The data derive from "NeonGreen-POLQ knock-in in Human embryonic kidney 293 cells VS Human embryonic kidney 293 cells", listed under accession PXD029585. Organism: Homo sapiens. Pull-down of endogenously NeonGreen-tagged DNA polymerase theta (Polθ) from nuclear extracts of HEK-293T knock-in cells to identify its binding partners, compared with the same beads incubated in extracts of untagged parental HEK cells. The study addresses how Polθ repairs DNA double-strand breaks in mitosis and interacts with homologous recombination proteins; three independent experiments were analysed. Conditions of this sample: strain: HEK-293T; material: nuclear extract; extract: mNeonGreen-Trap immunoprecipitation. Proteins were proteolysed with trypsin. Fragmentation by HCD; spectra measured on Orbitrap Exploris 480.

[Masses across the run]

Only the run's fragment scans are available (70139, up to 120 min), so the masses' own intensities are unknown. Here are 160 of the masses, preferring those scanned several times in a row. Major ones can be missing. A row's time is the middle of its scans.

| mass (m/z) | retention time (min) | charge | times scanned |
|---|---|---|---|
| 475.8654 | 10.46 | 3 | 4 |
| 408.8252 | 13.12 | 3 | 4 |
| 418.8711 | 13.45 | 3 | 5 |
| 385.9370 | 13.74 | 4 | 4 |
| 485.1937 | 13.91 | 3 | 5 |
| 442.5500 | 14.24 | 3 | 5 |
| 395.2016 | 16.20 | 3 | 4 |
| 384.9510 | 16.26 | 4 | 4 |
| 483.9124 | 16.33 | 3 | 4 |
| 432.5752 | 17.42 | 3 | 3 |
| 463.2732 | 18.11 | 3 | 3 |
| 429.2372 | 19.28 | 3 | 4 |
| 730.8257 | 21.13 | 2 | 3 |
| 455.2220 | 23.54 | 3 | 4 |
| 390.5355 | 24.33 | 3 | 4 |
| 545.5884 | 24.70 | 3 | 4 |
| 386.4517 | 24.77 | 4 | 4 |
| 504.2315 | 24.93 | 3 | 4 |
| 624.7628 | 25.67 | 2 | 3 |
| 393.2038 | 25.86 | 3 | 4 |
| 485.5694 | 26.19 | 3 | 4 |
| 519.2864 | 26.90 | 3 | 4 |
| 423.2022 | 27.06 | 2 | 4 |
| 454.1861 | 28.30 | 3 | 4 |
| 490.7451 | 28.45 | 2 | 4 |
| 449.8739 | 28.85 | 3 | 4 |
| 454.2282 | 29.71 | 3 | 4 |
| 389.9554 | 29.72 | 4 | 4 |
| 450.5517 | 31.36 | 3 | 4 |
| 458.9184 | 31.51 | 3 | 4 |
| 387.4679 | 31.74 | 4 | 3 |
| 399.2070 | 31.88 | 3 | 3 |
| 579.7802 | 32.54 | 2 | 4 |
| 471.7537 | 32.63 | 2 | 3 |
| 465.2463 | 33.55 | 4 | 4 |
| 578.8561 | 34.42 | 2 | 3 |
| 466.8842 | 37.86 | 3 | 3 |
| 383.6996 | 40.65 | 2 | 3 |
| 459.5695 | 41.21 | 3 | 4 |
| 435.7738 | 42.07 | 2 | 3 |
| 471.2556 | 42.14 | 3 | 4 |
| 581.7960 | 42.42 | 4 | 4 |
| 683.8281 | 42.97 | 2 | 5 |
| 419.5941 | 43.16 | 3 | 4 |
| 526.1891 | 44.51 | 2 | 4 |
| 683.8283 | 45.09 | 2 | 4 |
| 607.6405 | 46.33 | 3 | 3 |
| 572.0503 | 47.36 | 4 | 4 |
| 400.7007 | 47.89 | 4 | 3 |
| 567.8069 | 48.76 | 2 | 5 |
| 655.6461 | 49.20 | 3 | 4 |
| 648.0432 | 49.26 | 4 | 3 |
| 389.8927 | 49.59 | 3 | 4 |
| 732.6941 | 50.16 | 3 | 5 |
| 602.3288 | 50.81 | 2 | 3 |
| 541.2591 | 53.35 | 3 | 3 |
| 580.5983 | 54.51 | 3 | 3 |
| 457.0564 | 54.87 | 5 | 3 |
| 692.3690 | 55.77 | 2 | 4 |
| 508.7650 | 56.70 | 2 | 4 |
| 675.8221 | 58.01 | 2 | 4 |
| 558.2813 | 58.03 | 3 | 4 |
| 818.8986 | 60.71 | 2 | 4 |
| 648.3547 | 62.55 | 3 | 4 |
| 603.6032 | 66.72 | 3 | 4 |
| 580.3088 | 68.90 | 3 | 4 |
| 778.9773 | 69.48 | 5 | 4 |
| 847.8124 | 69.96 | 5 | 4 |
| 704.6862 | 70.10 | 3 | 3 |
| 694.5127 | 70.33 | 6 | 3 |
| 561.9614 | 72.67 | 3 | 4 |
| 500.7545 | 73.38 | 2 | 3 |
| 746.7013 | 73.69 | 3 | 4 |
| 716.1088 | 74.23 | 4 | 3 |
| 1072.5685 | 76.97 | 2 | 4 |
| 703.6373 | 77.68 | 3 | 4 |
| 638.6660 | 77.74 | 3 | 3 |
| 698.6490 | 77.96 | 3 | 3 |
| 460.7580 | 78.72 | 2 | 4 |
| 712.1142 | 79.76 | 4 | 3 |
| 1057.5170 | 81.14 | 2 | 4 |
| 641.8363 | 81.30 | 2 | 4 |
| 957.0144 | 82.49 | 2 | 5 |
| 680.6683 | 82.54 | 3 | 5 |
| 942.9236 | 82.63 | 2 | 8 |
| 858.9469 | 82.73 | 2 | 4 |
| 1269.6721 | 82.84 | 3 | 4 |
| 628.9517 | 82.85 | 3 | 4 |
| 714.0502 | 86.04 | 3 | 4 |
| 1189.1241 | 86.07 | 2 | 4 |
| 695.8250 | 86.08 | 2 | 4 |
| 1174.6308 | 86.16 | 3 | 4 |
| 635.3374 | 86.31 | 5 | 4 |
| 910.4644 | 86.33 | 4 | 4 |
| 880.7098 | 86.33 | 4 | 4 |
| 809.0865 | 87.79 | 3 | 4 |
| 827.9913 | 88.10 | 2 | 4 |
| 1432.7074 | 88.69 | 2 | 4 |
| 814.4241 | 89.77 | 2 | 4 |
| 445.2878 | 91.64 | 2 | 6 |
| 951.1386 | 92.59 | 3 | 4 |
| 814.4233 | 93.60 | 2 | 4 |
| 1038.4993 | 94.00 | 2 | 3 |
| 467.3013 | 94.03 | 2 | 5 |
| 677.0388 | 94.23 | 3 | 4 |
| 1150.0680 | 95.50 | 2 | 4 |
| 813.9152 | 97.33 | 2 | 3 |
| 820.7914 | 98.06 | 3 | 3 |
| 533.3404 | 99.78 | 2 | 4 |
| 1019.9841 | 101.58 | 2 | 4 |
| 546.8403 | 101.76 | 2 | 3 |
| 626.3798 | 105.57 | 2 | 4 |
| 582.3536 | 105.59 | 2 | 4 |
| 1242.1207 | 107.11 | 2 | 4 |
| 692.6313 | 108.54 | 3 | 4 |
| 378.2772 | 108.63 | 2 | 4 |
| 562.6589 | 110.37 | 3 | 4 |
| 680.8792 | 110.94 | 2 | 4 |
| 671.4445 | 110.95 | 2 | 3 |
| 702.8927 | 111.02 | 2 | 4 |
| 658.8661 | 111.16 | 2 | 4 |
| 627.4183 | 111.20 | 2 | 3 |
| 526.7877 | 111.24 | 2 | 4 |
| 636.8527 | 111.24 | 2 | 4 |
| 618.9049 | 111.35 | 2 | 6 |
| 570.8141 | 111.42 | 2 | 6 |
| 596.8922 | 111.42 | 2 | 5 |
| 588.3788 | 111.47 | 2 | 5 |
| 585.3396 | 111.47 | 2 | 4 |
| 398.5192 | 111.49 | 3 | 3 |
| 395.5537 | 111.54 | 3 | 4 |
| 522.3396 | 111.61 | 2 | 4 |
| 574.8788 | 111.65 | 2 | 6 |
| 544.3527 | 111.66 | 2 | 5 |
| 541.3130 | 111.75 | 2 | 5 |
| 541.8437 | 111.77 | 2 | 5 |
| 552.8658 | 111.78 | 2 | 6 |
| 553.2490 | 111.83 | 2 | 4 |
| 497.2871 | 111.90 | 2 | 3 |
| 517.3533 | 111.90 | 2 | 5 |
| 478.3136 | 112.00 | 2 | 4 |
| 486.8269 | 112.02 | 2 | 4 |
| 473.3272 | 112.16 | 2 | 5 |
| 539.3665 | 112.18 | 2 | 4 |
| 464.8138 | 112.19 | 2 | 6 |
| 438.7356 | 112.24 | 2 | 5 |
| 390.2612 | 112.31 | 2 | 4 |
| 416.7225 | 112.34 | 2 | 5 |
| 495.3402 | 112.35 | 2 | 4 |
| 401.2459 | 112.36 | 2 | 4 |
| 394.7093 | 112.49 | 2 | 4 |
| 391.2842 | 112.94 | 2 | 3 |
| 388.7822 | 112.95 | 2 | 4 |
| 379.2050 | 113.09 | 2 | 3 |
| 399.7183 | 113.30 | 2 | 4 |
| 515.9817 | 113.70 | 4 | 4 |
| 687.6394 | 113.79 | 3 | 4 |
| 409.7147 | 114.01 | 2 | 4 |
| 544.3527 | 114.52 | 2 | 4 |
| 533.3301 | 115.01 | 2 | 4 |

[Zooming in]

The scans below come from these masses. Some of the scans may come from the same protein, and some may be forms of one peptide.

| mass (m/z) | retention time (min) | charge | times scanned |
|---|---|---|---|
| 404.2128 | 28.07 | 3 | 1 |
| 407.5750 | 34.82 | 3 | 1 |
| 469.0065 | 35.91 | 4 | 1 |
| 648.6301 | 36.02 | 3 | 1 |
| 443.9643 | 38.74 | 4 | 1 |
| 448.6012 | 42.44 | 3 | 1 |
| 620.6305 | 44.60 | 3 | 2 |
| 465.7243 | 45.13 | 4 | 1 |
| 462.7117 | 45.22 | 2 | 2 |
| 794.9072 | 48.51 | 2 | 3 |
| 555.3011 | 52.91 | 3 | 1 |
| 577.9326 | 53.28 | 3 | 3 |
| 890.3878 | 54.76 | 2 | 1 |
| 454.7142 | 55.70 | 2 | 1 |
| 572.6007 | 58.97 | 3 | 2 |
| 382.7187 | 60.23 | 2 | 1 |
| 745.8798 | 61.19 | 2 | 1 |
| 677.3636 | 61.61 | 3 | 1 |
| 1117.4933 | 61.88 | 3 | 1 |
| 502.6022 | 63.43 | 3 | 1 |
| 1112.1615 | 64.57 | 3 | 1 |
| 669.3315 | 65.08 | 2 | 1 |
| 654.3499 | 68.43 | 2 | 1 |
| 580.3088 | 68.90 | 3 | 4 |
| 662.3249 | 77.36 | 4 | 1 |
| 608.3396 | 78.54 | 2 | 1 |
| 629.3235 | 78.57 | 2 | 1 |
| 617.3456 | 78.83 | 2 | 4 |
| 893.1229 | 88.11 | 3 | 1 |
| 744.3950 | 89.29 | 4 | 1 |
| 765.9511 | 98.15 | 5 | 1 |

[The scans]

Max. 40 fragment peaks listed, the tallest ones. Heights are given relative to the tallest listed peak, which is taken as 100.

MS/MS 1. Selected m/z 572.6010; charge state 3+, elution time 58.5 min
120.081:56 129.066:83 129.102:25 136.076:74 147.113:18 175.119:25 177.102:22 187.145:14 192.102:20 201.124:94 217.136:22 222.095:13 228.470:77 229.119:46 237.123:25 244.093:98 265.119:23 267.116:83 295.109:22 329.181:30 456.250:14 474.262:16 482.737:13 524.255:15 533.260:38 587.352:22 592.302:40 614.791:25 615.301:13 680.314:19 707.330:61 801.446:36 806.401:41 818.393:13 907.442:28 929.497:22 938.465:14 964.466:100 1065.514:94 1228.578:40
Matches:
- GADIMYTGTVDCWRK: 99%
Peaks accounted for: 129.066 (b2) | 129.102 (y1-H2O) | 136.076 (imm. Y) | 147.113 (y1) | 201.124 (internal TV) | 229.119 (internal DI) | 237.123 (internal YT-CO) | 244.093 (b3) | 265.119 (internal YT) | 267.116 (internal MY-CO) | 295.109 (internal MY) | 482.737 (y8²⁺) | 524.255 (y9-H2O²⁺) | 533.260 (y9²⁺) | 592.302 (y4) | 614.791 (y10²⁺) | 680.314 (y11²⁺) | 707.330 (y5) | 806.401 (y6) | 907.442 (y7) | 964.466 (y8) | 1065.514 (y9) | 1228.578 (y10)

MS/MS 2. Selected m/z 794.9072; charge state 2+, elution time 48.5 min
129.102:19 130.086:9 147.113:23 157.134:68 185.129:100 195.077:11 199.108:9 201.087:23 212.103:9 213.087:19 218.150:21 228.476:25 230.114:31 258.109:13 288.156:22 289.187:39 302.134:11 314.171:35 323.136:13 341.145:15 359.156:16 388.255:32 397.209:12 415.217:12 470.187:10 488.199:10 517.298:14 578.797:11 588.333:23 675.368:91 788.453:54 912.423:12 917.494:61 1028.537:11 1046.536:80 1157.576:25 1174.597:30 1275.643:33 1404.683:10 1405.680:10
Matches:
- LAETQEEISAEVAAK: 99%
Peaks accounted for: 129.102 (y1-H2O) | 130.086 (y1-NH3) | 147.113 (y1) | 157.134 (a2) | 185.129 (b2) | 201.087 (internal AE) | 212.103 (internal TQ-H2O) | 218.150 (y2) | 230.114 (internal TQ) | 258.109 (internal QE) | 289.187 (y3) | 302.134 (internal AET) | 314.171 (b3) | 341.145 (internal ETQ-H2O) | 359.156 (internal ETQ) | 388.255 (y4) | 397.209 (b4-H2O) | 415.217 (b4) | 488.199 (internal ETQE) | 517.298 (y5) | 578.797 (y11-H2O²⁺) | 588.333 (y6) | 675.368 (y7) | 788.453 (y8) | 917.494 (y9) | 1046.536 (y10) | 1157.576 (y11-NH3) | 1174.597 (y11) | 1275.643 (y12) | 1404.683 (y13) | 1405.680 (y13 M+1)

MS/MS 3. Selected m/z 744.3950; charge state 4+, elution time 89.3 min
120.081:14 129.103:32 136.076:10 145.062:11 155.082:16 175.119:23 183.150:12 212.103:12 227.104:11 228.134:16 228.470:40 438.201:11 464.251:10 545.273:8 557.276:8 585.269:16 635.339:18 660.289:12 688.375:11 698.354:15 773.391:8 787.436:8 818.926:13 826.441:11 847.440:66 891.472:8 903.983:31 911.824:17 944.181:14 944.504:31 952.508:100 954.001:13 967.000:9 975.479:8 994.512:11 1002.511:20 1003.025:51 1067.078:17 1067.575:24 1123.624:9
Matches:
- GSPGGPEFLKTPLGGSFLVYESFLYRR: 90%
Peaks accounted for: 120.081 (imm. F) | 136.076 (imm. Y) | 145.062 (b2) | 155.082 (internal PG) | 175.119 (y1) | 212.103 (internal PGG) | 227.104 (internal PE) | 228.134 (internal LGG) | 438.201 (internal PGGPE) | 585.269 (internal PGGPEF) | 635.339 (y16³⁺) | 818.926 (y13²⁺) | 847.440 (y14²⁺) | 903.983 (y15²⁺) | 911.824 (y24³⁺) | 944.181 (y25³⁺) | 952.508 (y16²⁺) | 994.512 (b20-NH3²⁺) | 1003.025 (b20²⁺) | 1067.078 (y18²⁺) | 1067.575 (y18²⁺ M+1) | 1123.624 (y19²⁺)

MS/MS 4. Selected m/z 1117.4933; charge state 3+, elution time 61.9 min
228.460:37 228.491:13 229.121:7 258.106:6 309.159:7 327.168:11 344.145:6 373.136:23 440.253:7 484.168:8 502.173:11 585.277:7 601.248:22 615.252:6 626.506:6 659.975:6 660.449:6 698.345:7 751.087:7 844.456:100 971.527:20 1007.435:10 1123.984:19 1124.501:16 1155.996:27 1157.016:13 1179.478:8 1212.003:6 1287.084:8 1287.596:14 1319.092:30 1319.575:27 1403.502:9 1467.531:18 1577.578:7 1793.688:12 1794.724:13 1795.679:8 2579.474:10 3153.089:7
Matches:
- VEDQELPTQPEAPDEHQDM(ox)DADPGGPEFLK: 60%
Peaks accounted for: 229.121 (b2) | 309.159 (internal PGGP) | 327.168 (internal PTQ) | 344.145 (b3) | 373.136 (internal EDQ) | 440.253 (internal LPTQ) | 601.248 (b5) | 844.456 (y8) | 1007.435 (y18²⁺) | 1155.996 (y21²⁺) | 1287.084 (y24-CH4SO²⁺) | 1287.596 (y24-CH4SO²⁺ M+1) | 1319.092 (y24²⁺)

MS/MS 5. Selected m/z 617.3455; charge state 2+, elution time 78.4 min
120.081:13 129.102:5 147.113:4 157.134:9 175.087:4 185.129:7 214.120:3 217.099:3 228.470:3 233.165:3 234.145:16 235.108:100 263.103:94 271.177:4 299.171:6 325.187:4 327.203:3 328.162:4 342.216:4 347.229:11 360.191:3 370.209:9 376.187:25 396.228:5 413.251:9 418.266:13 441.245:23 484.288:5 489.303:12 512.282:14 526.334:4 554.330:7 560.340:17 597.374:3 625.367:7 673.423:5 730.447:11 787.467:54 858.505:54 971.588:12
Matches:
- DFLAGGIAAAISK: 99%
Peaks accounted for: 120.081 (imm. F) | 129.102 (y1-H2O) | 147.113 (y1) | 157.134 (internal LA-CO) | 185.129 (internal LA) | 214.120 (internal AAA) | 234.145 (y2) | 235.108 (a2) | 263.103 (b2) | 299.171 (internal LAGG) | 327.203 (internal IAAA) | 347.229 (y3) | 376.187 (b3) | 418.266 (y4) | 489.303 (y5) | 560.340 (y6) | 673.423 (y7) | 730.447 (y8) | 787.467 (y9) | 858.505 (y10) | 971.588 (y11)

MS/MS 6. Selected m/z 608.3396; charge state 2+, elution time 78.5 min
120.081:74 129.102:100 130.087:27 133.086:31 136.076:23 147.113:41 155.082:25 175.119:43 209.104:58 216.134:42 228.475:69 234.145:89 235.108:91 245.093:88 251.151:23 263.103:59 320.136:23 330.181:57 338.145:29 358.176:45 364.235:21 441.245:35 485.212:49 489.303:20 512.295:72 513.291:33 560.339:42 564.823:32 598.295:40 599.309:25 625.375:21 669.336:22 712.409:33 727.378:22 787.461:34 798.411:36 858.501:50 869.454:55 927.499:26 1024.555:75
Compared with scan 5, this peptide measures about 18.01 Da lighter. The peaks in common include that scan's y1, y2, y5, y6, y9 and y10. Moved by the same mass: scan 5's b2 to 245.093, b3 to 358.176.
Matches:
- D(-h2o)FLAGGIAAAISK: 85%
Peaks accounted for: 120.081 (imm. F) | 129.102 (y1-H2O) | 130.087 (y1-NH3) | 147.113 (y1) | 216.134 (y2-H2O) | 234.145 (y2) | 245.093 (b2) | 330.181 (a3) | 358.176 (b3) | 489.303 (y5) | 560.339 (y6) | 727.378 (b8) | 787.461 (y9) | 798.411 (b9) | 858.501 (y10) | 869.454 (b10)

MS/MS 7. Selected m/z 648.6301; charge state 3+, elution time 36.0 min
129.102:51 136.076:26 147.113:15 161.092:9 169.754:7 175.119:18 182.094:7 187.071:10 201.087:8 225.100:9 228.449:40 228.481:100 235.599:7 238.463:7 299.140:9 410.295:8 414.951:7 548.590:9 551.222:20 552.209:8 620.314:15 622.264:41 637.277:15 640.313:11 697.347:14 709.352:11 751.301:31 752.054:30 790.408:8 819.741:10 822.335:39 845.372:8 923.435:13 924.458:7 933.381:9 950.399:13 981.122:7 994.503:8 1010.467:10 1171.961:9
Matches:
- IKADPDGPEAQAEACSGER: 90%
Peaks accounted for: 175.119 (y1) | 551.222 (y5) | 622.264 (y6) | 697.347 (b7) | 751.301 (y7) | 822.335 (y8) | 923.435 (b9) | 933.381 (y9-NH3) | 950.399 (y9) | 994.503 (b10)

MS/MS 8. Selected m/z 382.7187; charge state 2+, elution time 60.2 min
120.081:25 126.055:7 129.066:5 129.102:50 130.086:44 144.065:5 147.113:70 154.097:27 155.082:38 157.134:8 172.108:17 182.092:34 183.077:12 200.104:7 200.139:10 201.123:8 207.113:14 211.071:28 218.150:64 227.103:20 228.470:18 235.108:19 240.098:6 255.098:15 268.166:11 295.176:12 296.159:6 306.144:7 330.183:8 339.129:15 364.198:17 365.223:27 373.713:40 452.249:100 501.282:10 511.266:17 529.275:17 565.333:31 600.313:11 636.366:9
Matches:
- QAISFAK: 99%
Peaks accounted for: 120.081 (imm. F) | 129.102 (y1-H2O) | 130.086 (y1-NH3) | 147.113 (y1) | 172.108 (a2) | 182.092 (b2-H2O) | 183.077 (b2-NH3) | 200.104 (b2) | 200.139 (y2-H2O) | 201.123 (y2-NH3) | 207.113 (internal SF-CO) | 218.150 (y2) | 235.108 (internal SF) | 295.176 (b3-H2O) | 296.159 (b3-NH3) | 306.144 (internal SFA) | 365.223 (y3) | 373.713 (prec-H2O²⁺) | 452.249 (y4) | 529.275 (b5-H2O) | 565.333 (y5) | 600.313 (b6-H2O) | 636.366 (y6)

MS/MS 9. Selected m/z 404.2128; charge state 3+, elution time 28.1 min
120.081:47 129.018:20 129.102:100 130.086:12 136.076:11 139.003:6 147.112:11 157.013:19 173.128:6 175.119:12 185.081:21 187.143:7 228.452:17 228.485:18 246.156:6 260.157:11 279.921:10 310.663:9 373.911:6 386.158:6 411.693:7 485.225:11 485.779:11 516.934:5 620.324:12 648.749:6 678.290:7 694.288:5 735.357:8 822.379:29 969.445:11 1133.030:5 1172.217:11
Matches:
- IKFSDDRVCK: 99%
Peaks accounted for: 120.081 (imm. F) | 129.102 (y1-H2O) | 130.086 (y1-NH3) | 147.112 (y1) | 310.663 (y5²⁺) | 411.693 (y7²⁺) | 485.225 (y8²⁺) | 620.324 (y5) | 822.379 (y7) | 969.445 (y8)

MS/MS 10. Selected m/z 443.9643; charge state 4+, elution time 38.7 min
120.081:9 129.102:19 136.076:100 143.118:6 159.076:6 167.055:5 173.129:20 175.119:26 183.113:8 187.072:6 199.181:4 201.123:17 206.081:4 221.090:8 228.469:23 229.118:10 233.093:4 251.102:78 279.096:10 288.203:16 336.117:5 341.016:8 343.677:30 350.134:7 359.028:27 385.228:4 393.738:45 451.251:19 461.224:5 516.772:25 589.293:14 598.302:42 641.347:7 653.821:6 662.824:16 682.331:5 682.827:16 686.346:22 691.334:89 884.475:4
Matches:
- IDYGEYMDKNNVRR: 99%
Peaks accounted for: 136.076 (imm. Y) | 159.076 (internal GE-CO) | 175.119 (y1) | 187.072 (internal GE) | 201.123 (a2) | 221.090 (internal YG) | 229.118 (b2) | 251.102 (internal DY-CO) | 279.096 (internal DY) | 336.117 (internal DYG) | 350.134 (internal YGE) | 385.228 (y6-NH3²⁺) | 393.738 (y6²⁺) | 451.251 (y7²⁺) | 461.224 (y11³⁺) | 516.772 (y8²⁺) | 589.293 (y9-H2O²⁺) | 598.302 (y9²⁺) | 641.347 (y5-NH3) | 653.821 (y10-H2O²⁺) | 662.824 (y10²⁺) | 682.331 (y11-H2O²⁺) | 682.827 (y11-NH3²⁺) | 691.334 (y11²⁺) | 884.475 (y7-NH3)

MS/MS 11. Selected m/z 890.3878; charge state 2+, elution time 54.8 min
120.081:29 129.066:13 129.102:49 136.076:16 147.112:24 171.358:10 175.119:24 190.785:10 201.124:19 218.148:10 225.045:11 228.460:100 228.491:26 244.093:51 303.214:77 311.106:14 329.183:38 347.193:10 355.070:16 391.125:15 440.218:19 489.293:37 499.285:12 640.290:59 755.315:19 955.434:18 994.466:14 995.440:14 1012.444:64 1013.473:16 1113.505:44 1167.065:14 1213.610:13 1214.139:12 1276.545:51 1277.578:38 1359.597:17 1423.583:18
Compared with scan 1, this peptide measures about 63.98 Da heavier. Recurring here: that scan's b2, b3 and y1.
Matches:
- GADIM(ox)YTGTVDC(triox)WRK: 90%
Peaks accounted for: 129.066 (b2) | 129.102 (y1-H2O) | 136.076 (imm. Y) | 147.112 (y1) | 201.124 (internal TV) | 244.093 (b3) | 303.214 (y2) | 311.106 (internal M(ox)Y) | 440.218 (b5-CH4SO) | 489.293 (y3) | 640.290 (y4) | 755.315 (y5) | 955.434 (y7) | 995.440 (y8-NH3) | 1012.444 (y8) | 1113.505 (y9) | 1276.545 (y10) | 1359.597 (y11-CH4SO) | 1423.583 (y11)

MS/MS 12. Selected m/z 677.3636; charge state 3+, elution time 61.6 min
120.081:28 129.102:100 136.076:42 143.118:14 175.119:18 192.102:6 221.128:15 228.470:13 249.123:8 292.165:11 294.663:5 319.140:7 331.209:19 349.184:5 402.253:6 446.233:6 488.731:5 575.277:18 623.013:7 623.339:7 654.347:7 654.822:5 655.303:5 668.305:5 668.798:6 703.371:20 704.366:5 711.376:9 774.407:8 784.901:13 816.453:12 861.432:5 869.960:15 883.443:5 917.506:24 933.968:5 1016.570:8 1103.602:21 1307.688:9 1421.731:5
Matches:
- YKGIFNGFSVTLKEDGVR: 99%
Peaks accounted for: 120.081 (imm. F) | 136.076 (imm. Y) | 175.119 (y1) | 292.165 (b2) | 319.140 (internal FNG) | 331.209 (y3) | 349.184 (b3) | 446.233 (y4) | 575.277 (y5) | 654.347 (y12²⁺) | 703.371 (y6) | 711.376 (y13²⁺) | 784.901 (y14²⁺) | 816.453 (y7) | 861.432 (y16-NH3²⁺) | 869.960 (y16²⁺) | 917.506 (y8) | 1016.570 (y9) | 1103.602 (y10) | 1307.688 (y12) | 1421.731 (y13)

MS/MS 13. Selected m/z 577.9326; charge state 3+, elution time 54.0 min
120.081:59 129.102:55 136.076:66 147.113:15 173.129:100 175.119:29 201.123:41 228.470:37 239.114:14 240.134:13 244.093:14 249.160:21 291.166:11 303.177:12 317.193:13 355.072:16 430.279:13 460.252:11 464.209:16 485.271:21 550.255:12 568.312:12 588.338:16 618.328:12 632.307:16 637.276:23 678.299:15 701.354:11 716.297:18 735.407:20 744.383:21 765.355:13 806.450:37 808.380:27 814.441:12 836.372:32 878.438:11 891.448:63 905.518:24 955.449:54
Matches:
- KGADIM(ox)YTGTVDCWR: 90%
Peaks accounted for: 120.081 (b3-H2O²⁺) | 136.076 (imm. Y) | 175.119 (y1) | 240.134 (b3-NH3) | 244.093 (internal GAD) | 464.209 (y3) | 485.271 (b5) | 568.312 (b6-CH4SO) | 632.307 (b6) | 678.299 (y5) | 836.372 (y7)
Probably mixed in: TVFCM(ox)QLAAR (2+, m/z 578.29): 201.123 (b2) | 317.193 (y3) | 430.279 (y4) | 808.380 (y7) | 955.449 (y8)

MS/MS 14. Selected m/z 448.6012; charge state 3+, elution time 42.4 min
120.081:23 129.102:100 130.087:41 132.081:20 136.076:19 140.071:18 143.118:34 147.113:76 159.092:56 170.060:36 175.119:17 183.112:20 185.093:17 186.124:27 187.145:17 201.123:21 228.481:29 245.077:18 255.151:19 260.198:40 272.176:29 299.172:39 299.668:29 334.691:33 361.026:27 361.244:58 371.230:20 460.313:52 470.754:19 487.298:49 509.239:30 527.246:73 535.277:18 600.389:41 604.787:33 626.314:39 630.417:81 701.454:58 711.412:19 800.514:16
Matches:
- QTGKEVAGLVTLK: 99%
Peaks accounted for: 129.102 (y1-H2O) | 130.087 (y1-NH3) | 147.113 (y1) | 260.198 (y2) | 361.244 (y3) | 371.230 (internal GLVT) | 460.313 (y4) | 527.246 (b5-NH3) | 626.314 (b6-NH3) | 630.417 (y6) | 701.454 (y7) | 800.514 (y8)

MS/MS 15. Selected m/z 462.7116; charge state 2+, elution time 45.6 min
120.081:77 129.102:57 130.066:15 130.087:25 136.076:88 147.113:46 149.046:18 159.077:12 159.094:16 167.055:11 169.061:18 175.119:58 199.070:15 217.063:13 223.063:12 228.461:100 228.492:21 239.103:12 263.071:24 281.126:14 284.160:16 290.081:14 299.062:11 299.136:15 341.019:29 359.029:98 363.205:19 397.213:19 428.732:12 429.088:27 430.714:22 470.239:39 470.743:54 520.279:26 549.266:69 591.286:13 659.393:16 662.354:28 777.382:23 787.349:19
Matches:
- M(ox)DLGECLK: 99%
Peaks accounted for: 129.102 (y1-H2O) | 130.087 (y1-NH3) | 147.113 (y1) | 199.070 (b2-CH4SO) | 263.071 (b2) | 363.205 (y3) | 430.714 (prec-CH4SO²⁺) | 549.266 (y5) | 662.354 (y6) | 777.382 (y7)

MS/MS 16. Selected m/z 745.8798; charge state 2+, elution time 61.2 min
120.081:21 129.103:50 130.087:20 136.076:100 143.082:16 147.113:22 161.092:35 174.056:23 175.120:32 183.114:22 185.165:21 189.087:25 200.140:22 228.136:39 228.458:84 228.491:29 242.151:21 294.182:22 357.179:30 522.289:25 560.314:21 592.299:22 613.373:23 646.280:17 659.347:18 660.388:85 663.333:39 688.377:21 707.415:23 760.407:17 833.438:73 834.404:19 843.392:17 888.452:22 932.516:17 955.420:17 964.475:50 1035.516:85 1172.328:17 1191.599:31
Matches:
- ADIGVAMGIAGSDVSK: 99%
Peaks accounted for: 129.103 (y1-H2O) | 130.087 (y1-NH3) | 147.113 (y1) | 228.136 (internal GVA) | 242.151 (internal GIA) | 357.179 (b4) | 592.299 (y6) | 663.333 (y7) | 833.438 (y9) | 964.475 (y10) | 1035.516 (y11) | 1191.599 (y13)

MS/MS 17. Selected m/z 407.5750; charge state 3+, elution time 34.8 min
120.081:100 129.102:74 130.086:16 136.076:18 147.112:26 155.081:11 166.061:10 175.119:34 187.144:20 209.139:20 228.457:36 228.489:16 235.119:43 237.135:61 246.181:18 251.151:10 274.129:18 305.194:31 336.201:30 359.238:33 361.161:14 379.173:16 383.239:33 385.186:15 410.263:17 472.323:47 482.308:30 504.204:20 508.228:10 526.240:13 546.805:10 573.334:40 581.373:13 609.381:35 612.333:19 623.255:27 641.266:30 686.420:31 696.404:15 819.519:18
Matches:
- KGDTPLHIAIR: 99%
Peaks accounted for: 175.119 (y1) | 305.194 (y5²⁺) | 359.238 (y3) | 410.263 (y7²⁺) | 472.323 (y4) | 546.805 (y10²⁺) | 609.381 (y5) | 612.333 (b6) | 819.519 (y7)
Probably mixed in: HPGSFDVVHVK (3+, m/z 407.88): 147.112 (y1) | 235.119 (b2) | 246.181 (y2) | 379.173 (b4) | 383.239 (y3) | 482.308 (y4) | 526.240 (b5) | 581.373 (y5) | 641.266 (b6) | 696.404 (y6)

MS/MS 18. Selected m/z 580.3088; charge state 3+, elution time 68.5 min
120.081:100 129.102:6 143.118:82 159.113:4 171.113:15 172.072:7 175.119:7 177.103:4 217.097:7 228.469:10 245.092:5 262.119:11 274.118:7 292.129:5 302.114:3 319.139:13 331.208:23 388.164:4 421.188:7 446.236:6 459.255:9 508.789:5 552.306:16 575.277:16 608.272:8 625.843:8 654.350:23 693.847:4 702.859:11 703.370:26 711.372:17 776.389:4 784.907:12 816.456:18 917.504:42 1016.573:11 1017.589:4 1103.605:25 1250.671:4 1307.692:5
Compared with scan 12, the neutral mass is about 291.16 Da lighter. Recurring here: that scan's y7, y8, y9, y10, y12, y12²⁺, y13²⁺ and y14²⁺.
Matches:
- GIFNGFSVTLKEDGVR: 99%
Peaks accounted for: 120.081 (imm. F) | 143.118 (a2) | 171.113 (b2) | 172.072 (internal NG) | 175.119 (y1) | 262.119 (internal FN) | 274.118 (internal GFS-H2O) | 292.129 (internal GFS) | 319.139 (internal FNG) | 331.208 (y3) | 446.236 (y4) | 459.255 (y8²⁺) | 508.789 (y9²⁺) | 552.306 (y10²⁺) | 575.277 (y5) | 625.843 (y11²⁺) | 654.350 (y12²⁺) | 702.859 (y13-NH3²⁺) | 703.370 (y6) | 711.372 (y13²⁺) | 776.389 (y14-NH3²⁺) | 784.907 (y14²⁺) | 816.456 (y7) | 917.504 (y8) | 1016.573 (y9) | 1103.605 (y10) | 1250.671 (y11) | 1307.692 (y12)

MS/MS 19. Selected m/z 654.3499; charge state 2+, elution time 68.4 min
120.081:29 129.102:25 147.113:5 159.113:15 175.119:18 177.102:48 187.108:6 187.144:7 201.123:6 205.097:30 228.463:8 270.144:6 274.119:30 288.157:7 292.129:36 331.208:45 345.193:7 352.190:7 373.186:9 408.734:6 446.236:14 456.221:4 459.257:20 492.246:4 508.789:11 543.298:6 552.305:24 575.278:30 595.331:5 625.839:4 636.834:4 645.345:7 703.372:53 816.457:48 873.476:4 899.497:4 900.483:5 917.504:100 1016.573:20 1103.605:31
Against scan 18, the neutral mass is about 431.22 Da lighter. Recurring here: scan 18's y7, y8, y8²⁺, y9, y9²⁺, y10, y10²⁺ and y11²⁺.
Matches:
- GFSVTLKEDGVR: 99%
Peaks accounted for: 120.081 (imm. F) | 159.113 (internal SV-CO) | 175.119 (y1) | 177.102 (a2) | 187.108 (internal SV) | 201.123 (internal VT) | 205.097 (b2) | 270.144 (internal SVT-H2O) | 274.119 (b3-H2O) | 288.157 (internal SVT) | 292.129 (b3) | 331.208 (y3) | 352.190 (y6²⁺) | 373.186 (b4-H2O) | 408.734 (y7²⁺) | 446.236 (y4) | 459.257 (y8²⁺) | 492.246 (b5) | 508.789 (y9²⁺) | 543.298 (y10-H2O²⁺) | 552.305 (y10²⁺) | 575.278 (y5) | 625.839 (y11²⁺) | 645.345 (prec-H2O²⁺) | 703.372 (y6) | 816.457 (y7) | 899.497 (y8-H2O) | 900.483 (y8-NH3) | 917.504 (y8) | 1016.573 (y9) | 1103.605 (y10)

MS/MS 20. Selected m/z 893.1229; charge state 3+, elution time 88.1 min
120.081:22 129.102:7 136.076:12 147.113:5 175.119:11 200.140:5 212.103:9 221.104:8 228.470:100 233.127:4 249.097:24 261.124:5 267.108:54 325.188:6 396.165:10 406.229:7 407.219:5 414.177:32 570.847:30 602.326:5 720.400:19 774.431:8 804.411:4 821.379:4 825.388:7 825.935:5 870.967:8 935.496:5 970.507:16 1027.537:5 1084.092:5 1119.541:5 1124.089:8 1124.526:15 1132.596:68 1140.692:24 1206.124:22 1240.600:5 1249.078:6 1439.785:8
Matches:
- EHFPNLAQWDSPDPLRPLEFLR: 90%
Peaks accounted for: 120.081 (imm. F) | 175.119 (y1) | 212.103 (internal PN) | 249.097 (b2-H2O) | 267.108 (b2) | 325.188 (internal PNL) | 396.165 (b3-H2O) | 414.177 (b3) | 570.847 (y9²⁺) | 720.400 (y12²⁺) | 870.967 (y14²⁺) | 970.507 (y16²⁺) | 1124.089 (y19-NH3²⁺) | 1132.596 (y19²⁺) | 1140.692 (y9) | 1206.124 (y20²⁺) | 1439.785 (y12)

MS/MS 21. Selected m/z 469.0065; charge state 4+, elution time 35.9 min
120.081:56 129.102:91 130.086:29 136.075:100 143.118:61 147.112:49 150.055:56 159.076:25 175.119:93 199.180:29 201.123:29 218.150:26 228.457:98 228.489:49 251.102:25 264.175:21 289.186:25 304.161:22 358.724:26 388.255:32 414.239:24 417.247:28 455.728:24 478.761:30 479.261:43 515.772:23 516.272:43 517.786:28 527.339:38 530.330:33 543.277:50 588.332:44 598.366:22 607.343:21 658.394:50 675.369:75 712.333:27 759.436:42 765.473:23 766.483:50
Relative to scan 2, this peptide measures about 284.20 Da heavier. Shared peaks include that scan's y1, y2, y3, y4, y6 and y7. Moved by the same mass: that scan's b3 to 598.366 (b5 here).
Matches:
- KRLAETQEEISAEVAAK: 99%
Peaks accounted for: 129.102 (y1-H2O) | 130.086 (y1-NH3) | 147.112 (y1) | 201.123 (y2-NH3) | 218.150 (y2) | 289.186 (y3) | 388.255 (y4) | 414.239 (b7²⁺) | 478.761 (b8²⁺) | 543.277 (b9²⁺) | 588.332 (y6) | 598.366 (b5) | 675.369 (y7)

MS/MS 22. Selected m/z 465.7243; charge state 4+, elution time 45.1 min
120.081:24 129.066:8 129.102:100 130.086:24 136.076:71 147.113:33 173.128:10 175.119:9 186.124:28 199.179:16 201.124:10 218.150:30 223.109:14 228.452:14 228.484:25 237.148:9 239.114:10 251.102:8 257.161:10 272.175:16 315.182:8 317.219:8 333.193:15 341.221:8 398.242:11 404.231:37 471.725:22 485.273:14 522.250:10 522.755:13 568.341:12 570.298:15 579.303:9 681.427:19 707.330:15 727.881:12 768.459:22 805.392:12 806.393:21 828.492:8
Against scan 1, the neutral mass is about 144.09 Da heavier. Recurring here: scan 1's y1, y5 and y6.
Matches:
- KGADIM(ox)YTGTVDCWRK: 90%
Peaks accounted for: 120.081 (b3-H2O²⁺) | 129.102 (y1-H2O) | 130.086 (y1-NH3) | 136.076 (imm. Y) | 147.113 (y1) | 186.124 (b2) | 257.161 (b3) | 485.273 (b5) | 707.330 (y5) | 806.393 (y6)
Probably mixed in: YSLAVGPPK (2+, m/z 466.27): 251.102 (b2) | 341.221 (y3) | 398.242 (y4) | 568.341 (y6) | 681.427 (y7) | 768.459 (y8)

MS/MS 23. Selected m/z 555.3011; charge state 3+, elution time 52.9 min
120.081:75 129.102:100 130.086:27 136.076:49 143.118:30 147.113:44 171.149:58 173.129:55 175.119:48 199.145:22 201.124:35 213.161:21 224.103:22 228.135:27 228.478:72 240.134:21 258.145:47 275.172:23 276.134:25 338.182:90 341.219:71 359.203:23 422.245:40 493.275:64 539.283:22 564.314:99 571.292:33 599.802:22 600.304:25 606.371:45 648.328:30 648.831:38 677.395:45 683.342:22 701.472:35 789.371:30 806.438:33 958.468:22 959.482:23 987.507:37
Matches:
- VVKDLSSEELAAFQK: 99%
Peaks accounted for: 120.081 (imm. F) | 129.102 (y1-H2O) | 130.086 (y1-NH3) | 147.113 (y1) | 171.149 (a2) | 199.145 (b2) | 258.145 (y2-NH3) | 275.172 (y2) | 422.245 (y3) | 493.275 (y4) | 564.314 (y5) | 677.395 (y6) | 806.438 (y7) | 987.507 (b9)

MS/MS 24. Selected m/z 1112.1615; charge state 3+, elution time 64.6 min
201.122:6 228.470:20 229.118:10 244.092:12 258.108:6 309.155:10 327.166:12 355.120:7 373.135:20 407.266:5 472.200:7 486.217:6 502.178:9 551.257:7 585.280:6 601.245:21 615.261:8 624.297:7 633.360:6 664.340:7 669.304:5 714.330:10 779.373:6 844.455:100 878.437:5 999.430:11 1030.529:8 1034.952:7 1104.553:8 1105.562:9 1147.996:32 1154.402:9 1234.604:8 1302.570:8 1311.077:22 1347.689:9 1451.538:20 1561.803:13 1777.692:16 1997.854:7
Matches:
- VEDQELPTQPEAPDEHQDMDADPGGPEFLK: 90%
Peaks accounted for: 201.122 (a2) | 229.118 (b2) | 244.092 (internal DQ) | 258.108 (internal QE) | 309.155 (internal PGGP) | 327.166 (internal PTQ) | 373.135 (internal EDQ) | 407.266 (y3) | 472.200 (b4) | 486.217 (internal DQEL) | 502.178 (internal EDQE) | 601.245 (b5) | 624.297 (internal PTQPEA) | 633.360 (y5) | 714.330 (b6) | 844.455 (y8) | 999.430 (y18²⁺) | 1030.529 (y10) | 1034.952 (y19²⁺) | 1147.996 (y21²⁺) | 1302.570 (y24-NH3²⁺) | 1311.077 (y24²⁺) | 1997.854 (y18)

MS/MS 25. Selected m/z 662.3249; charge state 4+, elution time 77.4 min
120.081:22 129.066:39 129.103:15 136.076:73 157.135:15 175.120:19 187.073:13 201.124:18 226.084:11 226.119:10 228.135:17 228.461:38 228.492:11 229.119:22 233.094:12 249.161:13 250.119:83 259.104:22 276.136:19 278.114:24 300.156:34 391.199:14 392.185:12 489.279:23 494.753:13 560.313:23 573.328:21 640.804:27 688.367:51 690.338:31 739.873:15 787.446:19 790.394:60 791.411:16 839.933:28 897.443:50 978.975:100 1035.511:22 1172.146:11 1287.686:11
Matches:
- NYLDAIYDVTVVYEGKDDGGQRR: 99%
Peaks accounted for: 136.076 (imm. Y) | 175.120 (y1) | 187.073 (internal DA) | 201.124 (internal VT) | 229.119 (internal LD) | 250.119 (a2) | 278.114 (b2) | 300.156 (internal LDA) | 391.199 (b3) | 392.185 (internal YLD) | 494.753 (y9²⁺) | 573.328 (y5) | 640.804 (y11²⁺) | 690.338 (b6) | 739.873 (y13²⁺) | 790.394 (y14²⁺) | 839.933 (y15²⁺) | 897.443 (y16²⁺) | 978.975 (y17²⁺) | 1035.511 (y18²⁺)

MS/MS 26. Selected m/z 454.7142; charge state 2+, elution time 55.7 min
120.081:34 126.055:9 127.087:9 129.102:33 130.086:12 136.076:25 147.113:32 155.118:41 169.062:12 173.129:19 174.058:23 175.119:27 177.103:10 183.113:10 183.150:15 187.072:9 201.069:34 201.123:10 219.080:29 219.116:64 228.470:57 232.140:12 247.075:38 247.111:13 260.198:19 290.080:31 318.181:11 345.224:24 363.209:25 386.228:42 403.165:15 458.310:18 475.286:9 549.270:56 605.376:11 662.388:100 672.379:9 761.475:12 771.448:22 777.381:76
Relative to scan 15, this peptide measures about 15.99 Da lighter. The peaks in common include scan 15's y1, y3, y5 and y7. Shifted by that mass: that scan's b2 to 247.075.
Matches:
- MDLGECLK: 99%
Peaks accounted for: 129.102 (y1-H2O) | 130.086 (y1-NH3) | 147.113 (y1) | 219.080 (a2) | 247.075 (b2) | 260.198 (y2) | 290.080 (internal GEC) | 363.209 (y3) | 403.165 (internal LGEC) | 549.270 (y5) | 777.381 (y7)

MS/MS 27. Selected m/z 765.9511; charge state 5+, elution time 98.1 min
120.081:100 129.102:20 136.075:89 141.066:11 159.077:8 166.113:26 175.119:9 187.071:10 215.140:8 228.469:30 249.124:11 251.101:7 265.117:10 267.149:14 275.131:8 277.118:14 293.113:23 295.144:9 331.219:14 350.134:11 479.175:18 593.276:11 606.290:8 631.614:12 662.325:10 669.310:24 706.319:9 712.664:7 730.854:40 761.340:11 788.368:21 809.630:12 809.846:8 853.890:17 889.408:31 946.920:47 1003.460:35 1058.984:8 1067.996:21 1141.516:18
Matches:
- ADYEIASKEQDFFFELDAMDHLQSFIADCDRR: 90%
Peaks accounted for: 120.081 (imm. F) | 136.075 (imm. Y) | 159.077 (a2) | 166.113 (y2²⁺) | 175.119 (y1) | 187.071 (b2) | 249.124 (internal FE-CO) | 265.117 (internal YE-CO) | 267.149 (internal FF-CO) | 275.131 (y4²⁺) | 277.118 (internal FE) | 293.113 (internal YE) | 295.144 (internal FF) | 331.219 (y2) | 350.134 (b3) | 479.175 (b4) | 593.276 (y15³⁺) | 631.614 (y16³⁺) | 662.325 (y11²⁺) | 669.310 (y17³⁺) | 730.854 (y12²⁺) | 761.340 (y19³⁺) | 788.368 (y13²⁺) | 853.890 (y14²⁺) | 889.408 (y15²⁺) | 946.920 (y16²⁺) | 1003.460 (y17²⁺) | 1058.984 (y18-H2O²⁺) | 1141.516 (y19²⁺)

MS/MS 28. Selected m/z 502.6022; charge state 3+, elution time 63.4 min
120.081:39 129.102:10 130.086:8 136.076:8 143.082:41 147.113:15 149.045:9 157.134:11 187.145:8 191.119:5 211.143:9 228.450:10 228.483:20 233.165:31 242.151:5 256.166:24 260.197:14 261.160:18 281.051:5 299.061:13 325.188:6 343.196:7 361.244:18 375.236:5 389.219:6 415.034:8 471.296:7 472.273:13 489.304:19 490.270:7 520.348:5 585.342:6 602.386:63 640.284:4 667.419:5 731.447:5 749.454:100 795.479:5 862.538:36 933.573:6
Matches:
- QHGPYGAGAFFILK: 99%
Peaks accounted for: 120.081 (imm. F) | 129.102 (y1-H2O) | 130.086 (y1-NH3) | 136.076 (imm. Y) | 147.113 (y1) | 187.145 (y3²⁺) | 260.197 (y2) | 520.348 (y4) | 640.284 (b6) | 667.419 (y5) | 795.479 (y7)
Probably mixed in: AALFLQTLK (2+, m/z 502.81): 143.082 (b2) | 256.166 (b3) | 361.244 (y3) | 489.304 (y4) | 602.386 (y5) | 749.454 (y6) | 862.538 (y7) | 933.573 (y8)

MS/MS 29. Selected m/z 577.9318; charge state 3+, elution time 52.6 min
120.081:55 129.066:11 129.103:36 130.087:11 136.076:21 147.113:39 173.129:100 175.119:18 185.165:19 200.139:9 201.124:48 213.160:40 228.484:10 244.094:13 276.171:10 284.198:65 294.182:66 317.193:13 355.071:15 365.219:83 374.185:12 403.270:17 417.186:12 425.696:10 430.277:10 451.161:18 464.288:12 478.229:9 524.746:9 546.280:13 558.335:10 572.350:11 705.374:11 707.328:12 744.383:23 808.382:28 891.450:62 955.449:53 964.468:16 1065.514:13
Relative to scan 1, this peptide measures about 15.99 Da heavier. Shared peaks include scan 1's b2, b3, y1, y5, y8 and y9.
Matches:
- GADIM(ox)YTGTVDCWRK: 90%
Peaks accounted for: 129.066 (b2) | 129.103 (y1-H2O) | 130.087 (y1-NH3) | 136.076 (imm. Y) | 147.113 (y1) | 244.094 (b3) | 524.746 (y9-NH3²⁺) | 707.328 (y5) | 964.468 (y8) | 1065.514 (y9)

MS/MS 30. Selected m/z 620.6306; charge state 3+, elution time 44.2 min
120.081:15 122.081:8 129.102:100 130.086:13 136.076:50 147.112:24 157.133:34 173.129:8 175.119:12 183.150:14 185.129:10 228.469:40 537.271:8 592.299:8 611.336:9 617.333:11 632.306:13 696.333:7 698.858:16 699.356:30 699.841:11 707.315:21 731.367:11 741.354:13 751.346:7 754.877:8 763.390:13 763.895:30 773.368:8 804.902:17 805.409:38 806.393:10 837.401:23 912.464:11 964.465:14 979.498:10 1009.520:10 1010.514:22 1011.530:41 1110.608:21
Relative to scan 13, the neutral mass is about 128.09 Da heavier. Shared peaks include that scan's b6. Moved by the same mass: scan 13's y3 to 592.299 (y4 here), y5 to 806.393 (y6 here), y7 to 964.465 (y8 here).
Matches:
- KGADIM(ox)YTGTVDCWRK: 90%
Peaks accounted for: 120.081 (b3-H2O²⁺) | 129.102 (y1-H2O) | 130.086 (y1-NH3) | 136.076 (imm. Y) | 147.112 (y1) | 592.299 (y4) | 632.306 (b6) | 731.367 (b7-CH4SO) | 806.393 (y6) | 964.465 (y8)

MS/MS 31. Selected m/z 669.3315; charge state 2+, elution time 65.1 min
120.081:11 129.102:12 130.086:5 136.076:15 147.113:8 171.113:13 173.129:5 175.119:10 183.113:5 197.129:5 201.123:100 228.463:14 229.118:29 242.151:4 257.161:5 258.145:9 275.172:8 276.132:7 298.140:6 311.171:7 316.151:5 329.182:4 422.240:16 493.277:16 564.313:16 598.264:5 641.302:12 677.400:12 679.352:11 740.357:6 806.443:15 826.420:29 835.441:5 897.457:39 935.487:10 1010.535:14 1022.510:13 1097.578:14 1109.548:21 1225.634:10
Against scan 23, the neutral mass is about 326.23 Da lighter. Recurring here: scan 23's y1, y2, y3, y4, y5, y6 and y7.
Matches:
- DLSSEELAAFQK: 99%
Peaks accounted for: 120.081 (imm. F) | 129.102 (y1-H2O) | 130.086 (y1-NH3) | 147.113 (y1) | 201.123 (a2) | 229.118 (b2) | 257.161 (y2-H2O) | 258.145 (y2-NH3) | 275.172 (y2) | 276.132 (internal FQ) | 298.140 (b3-H2O) | 316.151 (b3) | 422.240 (y3) | 493.277 (y4) | 564.313 (y5) | 677.400 (y6) | 806.443 (y7) | 935.487 (y8) | 1022.510 (y9) | 1109.548 (y10)
Probably mixed in: LGASLAFNNIYR (2+, m/z 669.86): 171.113 (b2) | 175.119 (y1) | 242.151 (b3) | 329.182 (b4) | 679.352 (y5) | 826.420 (y6) | 897.457 (y7) | 1010.535 (y8) | 1097.578 (y9) | 1225.634 (y11)

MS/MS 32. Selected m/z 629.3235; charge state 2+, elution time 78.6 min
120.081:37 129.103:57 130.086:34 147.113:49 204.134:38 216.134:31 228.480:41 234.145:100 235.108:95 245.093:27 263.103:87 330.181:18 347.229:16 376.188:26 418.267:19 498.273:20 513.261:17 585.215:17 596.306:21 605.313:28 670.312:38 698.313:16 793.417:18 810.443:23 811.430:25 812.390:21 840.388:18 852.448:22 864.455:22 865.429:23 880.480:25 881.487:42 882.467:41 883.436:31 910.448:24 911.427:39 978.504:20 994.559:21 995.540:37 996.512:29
Matches: not identified

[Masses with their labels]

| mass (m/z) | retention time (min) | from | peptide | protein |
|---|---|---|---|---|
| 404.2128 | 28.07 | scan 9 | IKFSDDRVCK | LUC7L2 |
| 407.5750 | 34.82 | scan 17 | KGDTPLHIAIR | KIDINS220 |
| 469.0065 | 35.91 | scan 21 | KRLAETQEEISAEVAAK | LUC7L2 |
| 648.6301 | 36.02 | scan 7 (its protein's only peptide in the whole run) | IKADPDGPEAQAEACSGER | NHP2 (rests on one peptide) |
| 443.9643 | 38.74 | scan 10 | IDYGEYMDKNNVRR | SSBP1 |
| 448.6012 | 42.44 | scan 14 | QTGKEVAGLVTLK | MRPL11 |
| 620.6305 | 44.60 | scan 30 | KGADIM(ox)YTGTVDCWRK | SLC25A6 (or a close relative) |
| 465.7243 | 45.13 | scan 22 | KGADIM(ox)YTGTVDCWRK | SLC25A6 (or a close relative) |
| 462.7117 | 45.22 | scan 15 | M(ox)DLGECLK | LUC7L2 |
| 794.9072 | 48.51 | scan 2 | LAETQEEISAEVAAK | LUC7L2 |
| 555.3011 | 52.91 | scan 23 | VVKDLSSEELAAFQK | MRPL11 |
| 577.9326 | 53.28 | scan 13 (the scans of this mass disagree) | KGADIM(ox)YTGTVDCWR | SLC25A6 (or a close relative) |
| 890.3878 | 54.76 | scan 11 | GADIM(ox)YTGTVDC(triox)WRK | SLC25A6 (or a close relative) |
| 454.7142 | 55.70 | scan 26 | MDLGECLK | LUC7L2 |
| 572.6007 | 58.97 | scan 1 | GADIMYTGTVDCWRK | SLC25A6 (or a close relative) |
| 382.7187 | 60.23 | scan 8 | QAISFAK | SLC25A6 |
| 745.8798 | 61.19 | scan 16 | ADIGVAMGIAGSDVSK | ATP1A1 (or a close relative) |
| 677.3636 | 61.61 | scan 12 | YKGIFNGFSVTLKEDGVR | SLC25A3 |
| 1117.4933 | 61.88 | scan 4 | VEDQELPTQPEAPDEHQDM(ox)DADPGGPEFLK (uncertain) | FLYWCH1, if the peptide is right |
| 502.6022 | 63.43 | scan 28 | QHGPYGAGAFFILK | DMAC2 |
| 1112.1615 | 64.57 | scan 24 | VEDQELPTQPEAPDEHQDMDADPGGPEFLK | FLYWCH1 |
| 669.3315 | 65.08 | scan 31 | DLSSEELAAFQK | MRPL11 |
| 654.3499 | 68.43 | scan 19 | GFSVTLKEDGVR | SLC25A3 |
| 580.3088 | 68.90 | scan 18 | GIFNGFSVTLKEDGVR | SLC25A3 |
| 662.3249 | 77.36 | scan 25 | NYLDAIYDVTVVYEGKDDGGQRR | AGPAT5 |
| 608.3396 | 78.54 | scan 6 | D(-h2o)FLAGGIAAAISK | SLC25A6 |
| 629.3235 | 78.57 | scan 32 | unknown | - |
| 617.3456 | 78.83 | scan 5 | DFLAGGIAAAISK | SLC25A6 |
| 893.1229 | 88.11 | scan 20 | EHFPNLAQWDSPDPLRPLEFLR | FLYWCH1 |
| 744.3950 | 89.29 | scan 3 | GSPGGPEFLKTPLGGSFLVYESFLYRR | FLYWCH1 |
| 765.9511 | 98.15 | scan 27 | ADYEIASKEQDFFFELDAMDHLQSFIADCDRR | LUC7L2 |

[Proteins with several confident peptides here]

- Scans 1, 5, 6, 8, 11, 13, 22, 29 and 30: 5 peptides of ADP/ATP translocase 3 (SLC25A6, P12236). These scans cover residues 4-23 and 245-260 of its 298 residues. 3 of the peptides could also come from a close relative.
- Scans 2, 9, 15, 21, 26 and 27: 5 peptides of Putative RNA-binding protein Luc7-like 2 (LUC7L2, Q9Y383). These scans cover residues 28-37, 54-61, 69-100 and 106-122 of its 392 residues.
- Scans 3, 20 and 24: 3 peptides of FLYWCH-type zinc finger-containing protein 1 (FLYWCH1, Q4VC44). These scans cover residues 394-423, 502-528 and 581-602 of its 716 residues. Scan 4 may belong here too.
- Scans 12, 18 and 19: 3 peptides of Solute carrier family 25 member 3 (SLC25A3, Q00325). These scans cover residues 100-117 of its 362 residues.
- Scans 14, 23 and 31: 3 peptides of Large ribosomal subunit protein uL11m (MRPL11, Q9Y3B7). These scans cover residues 103-115 and 155-169 of its 192 residues.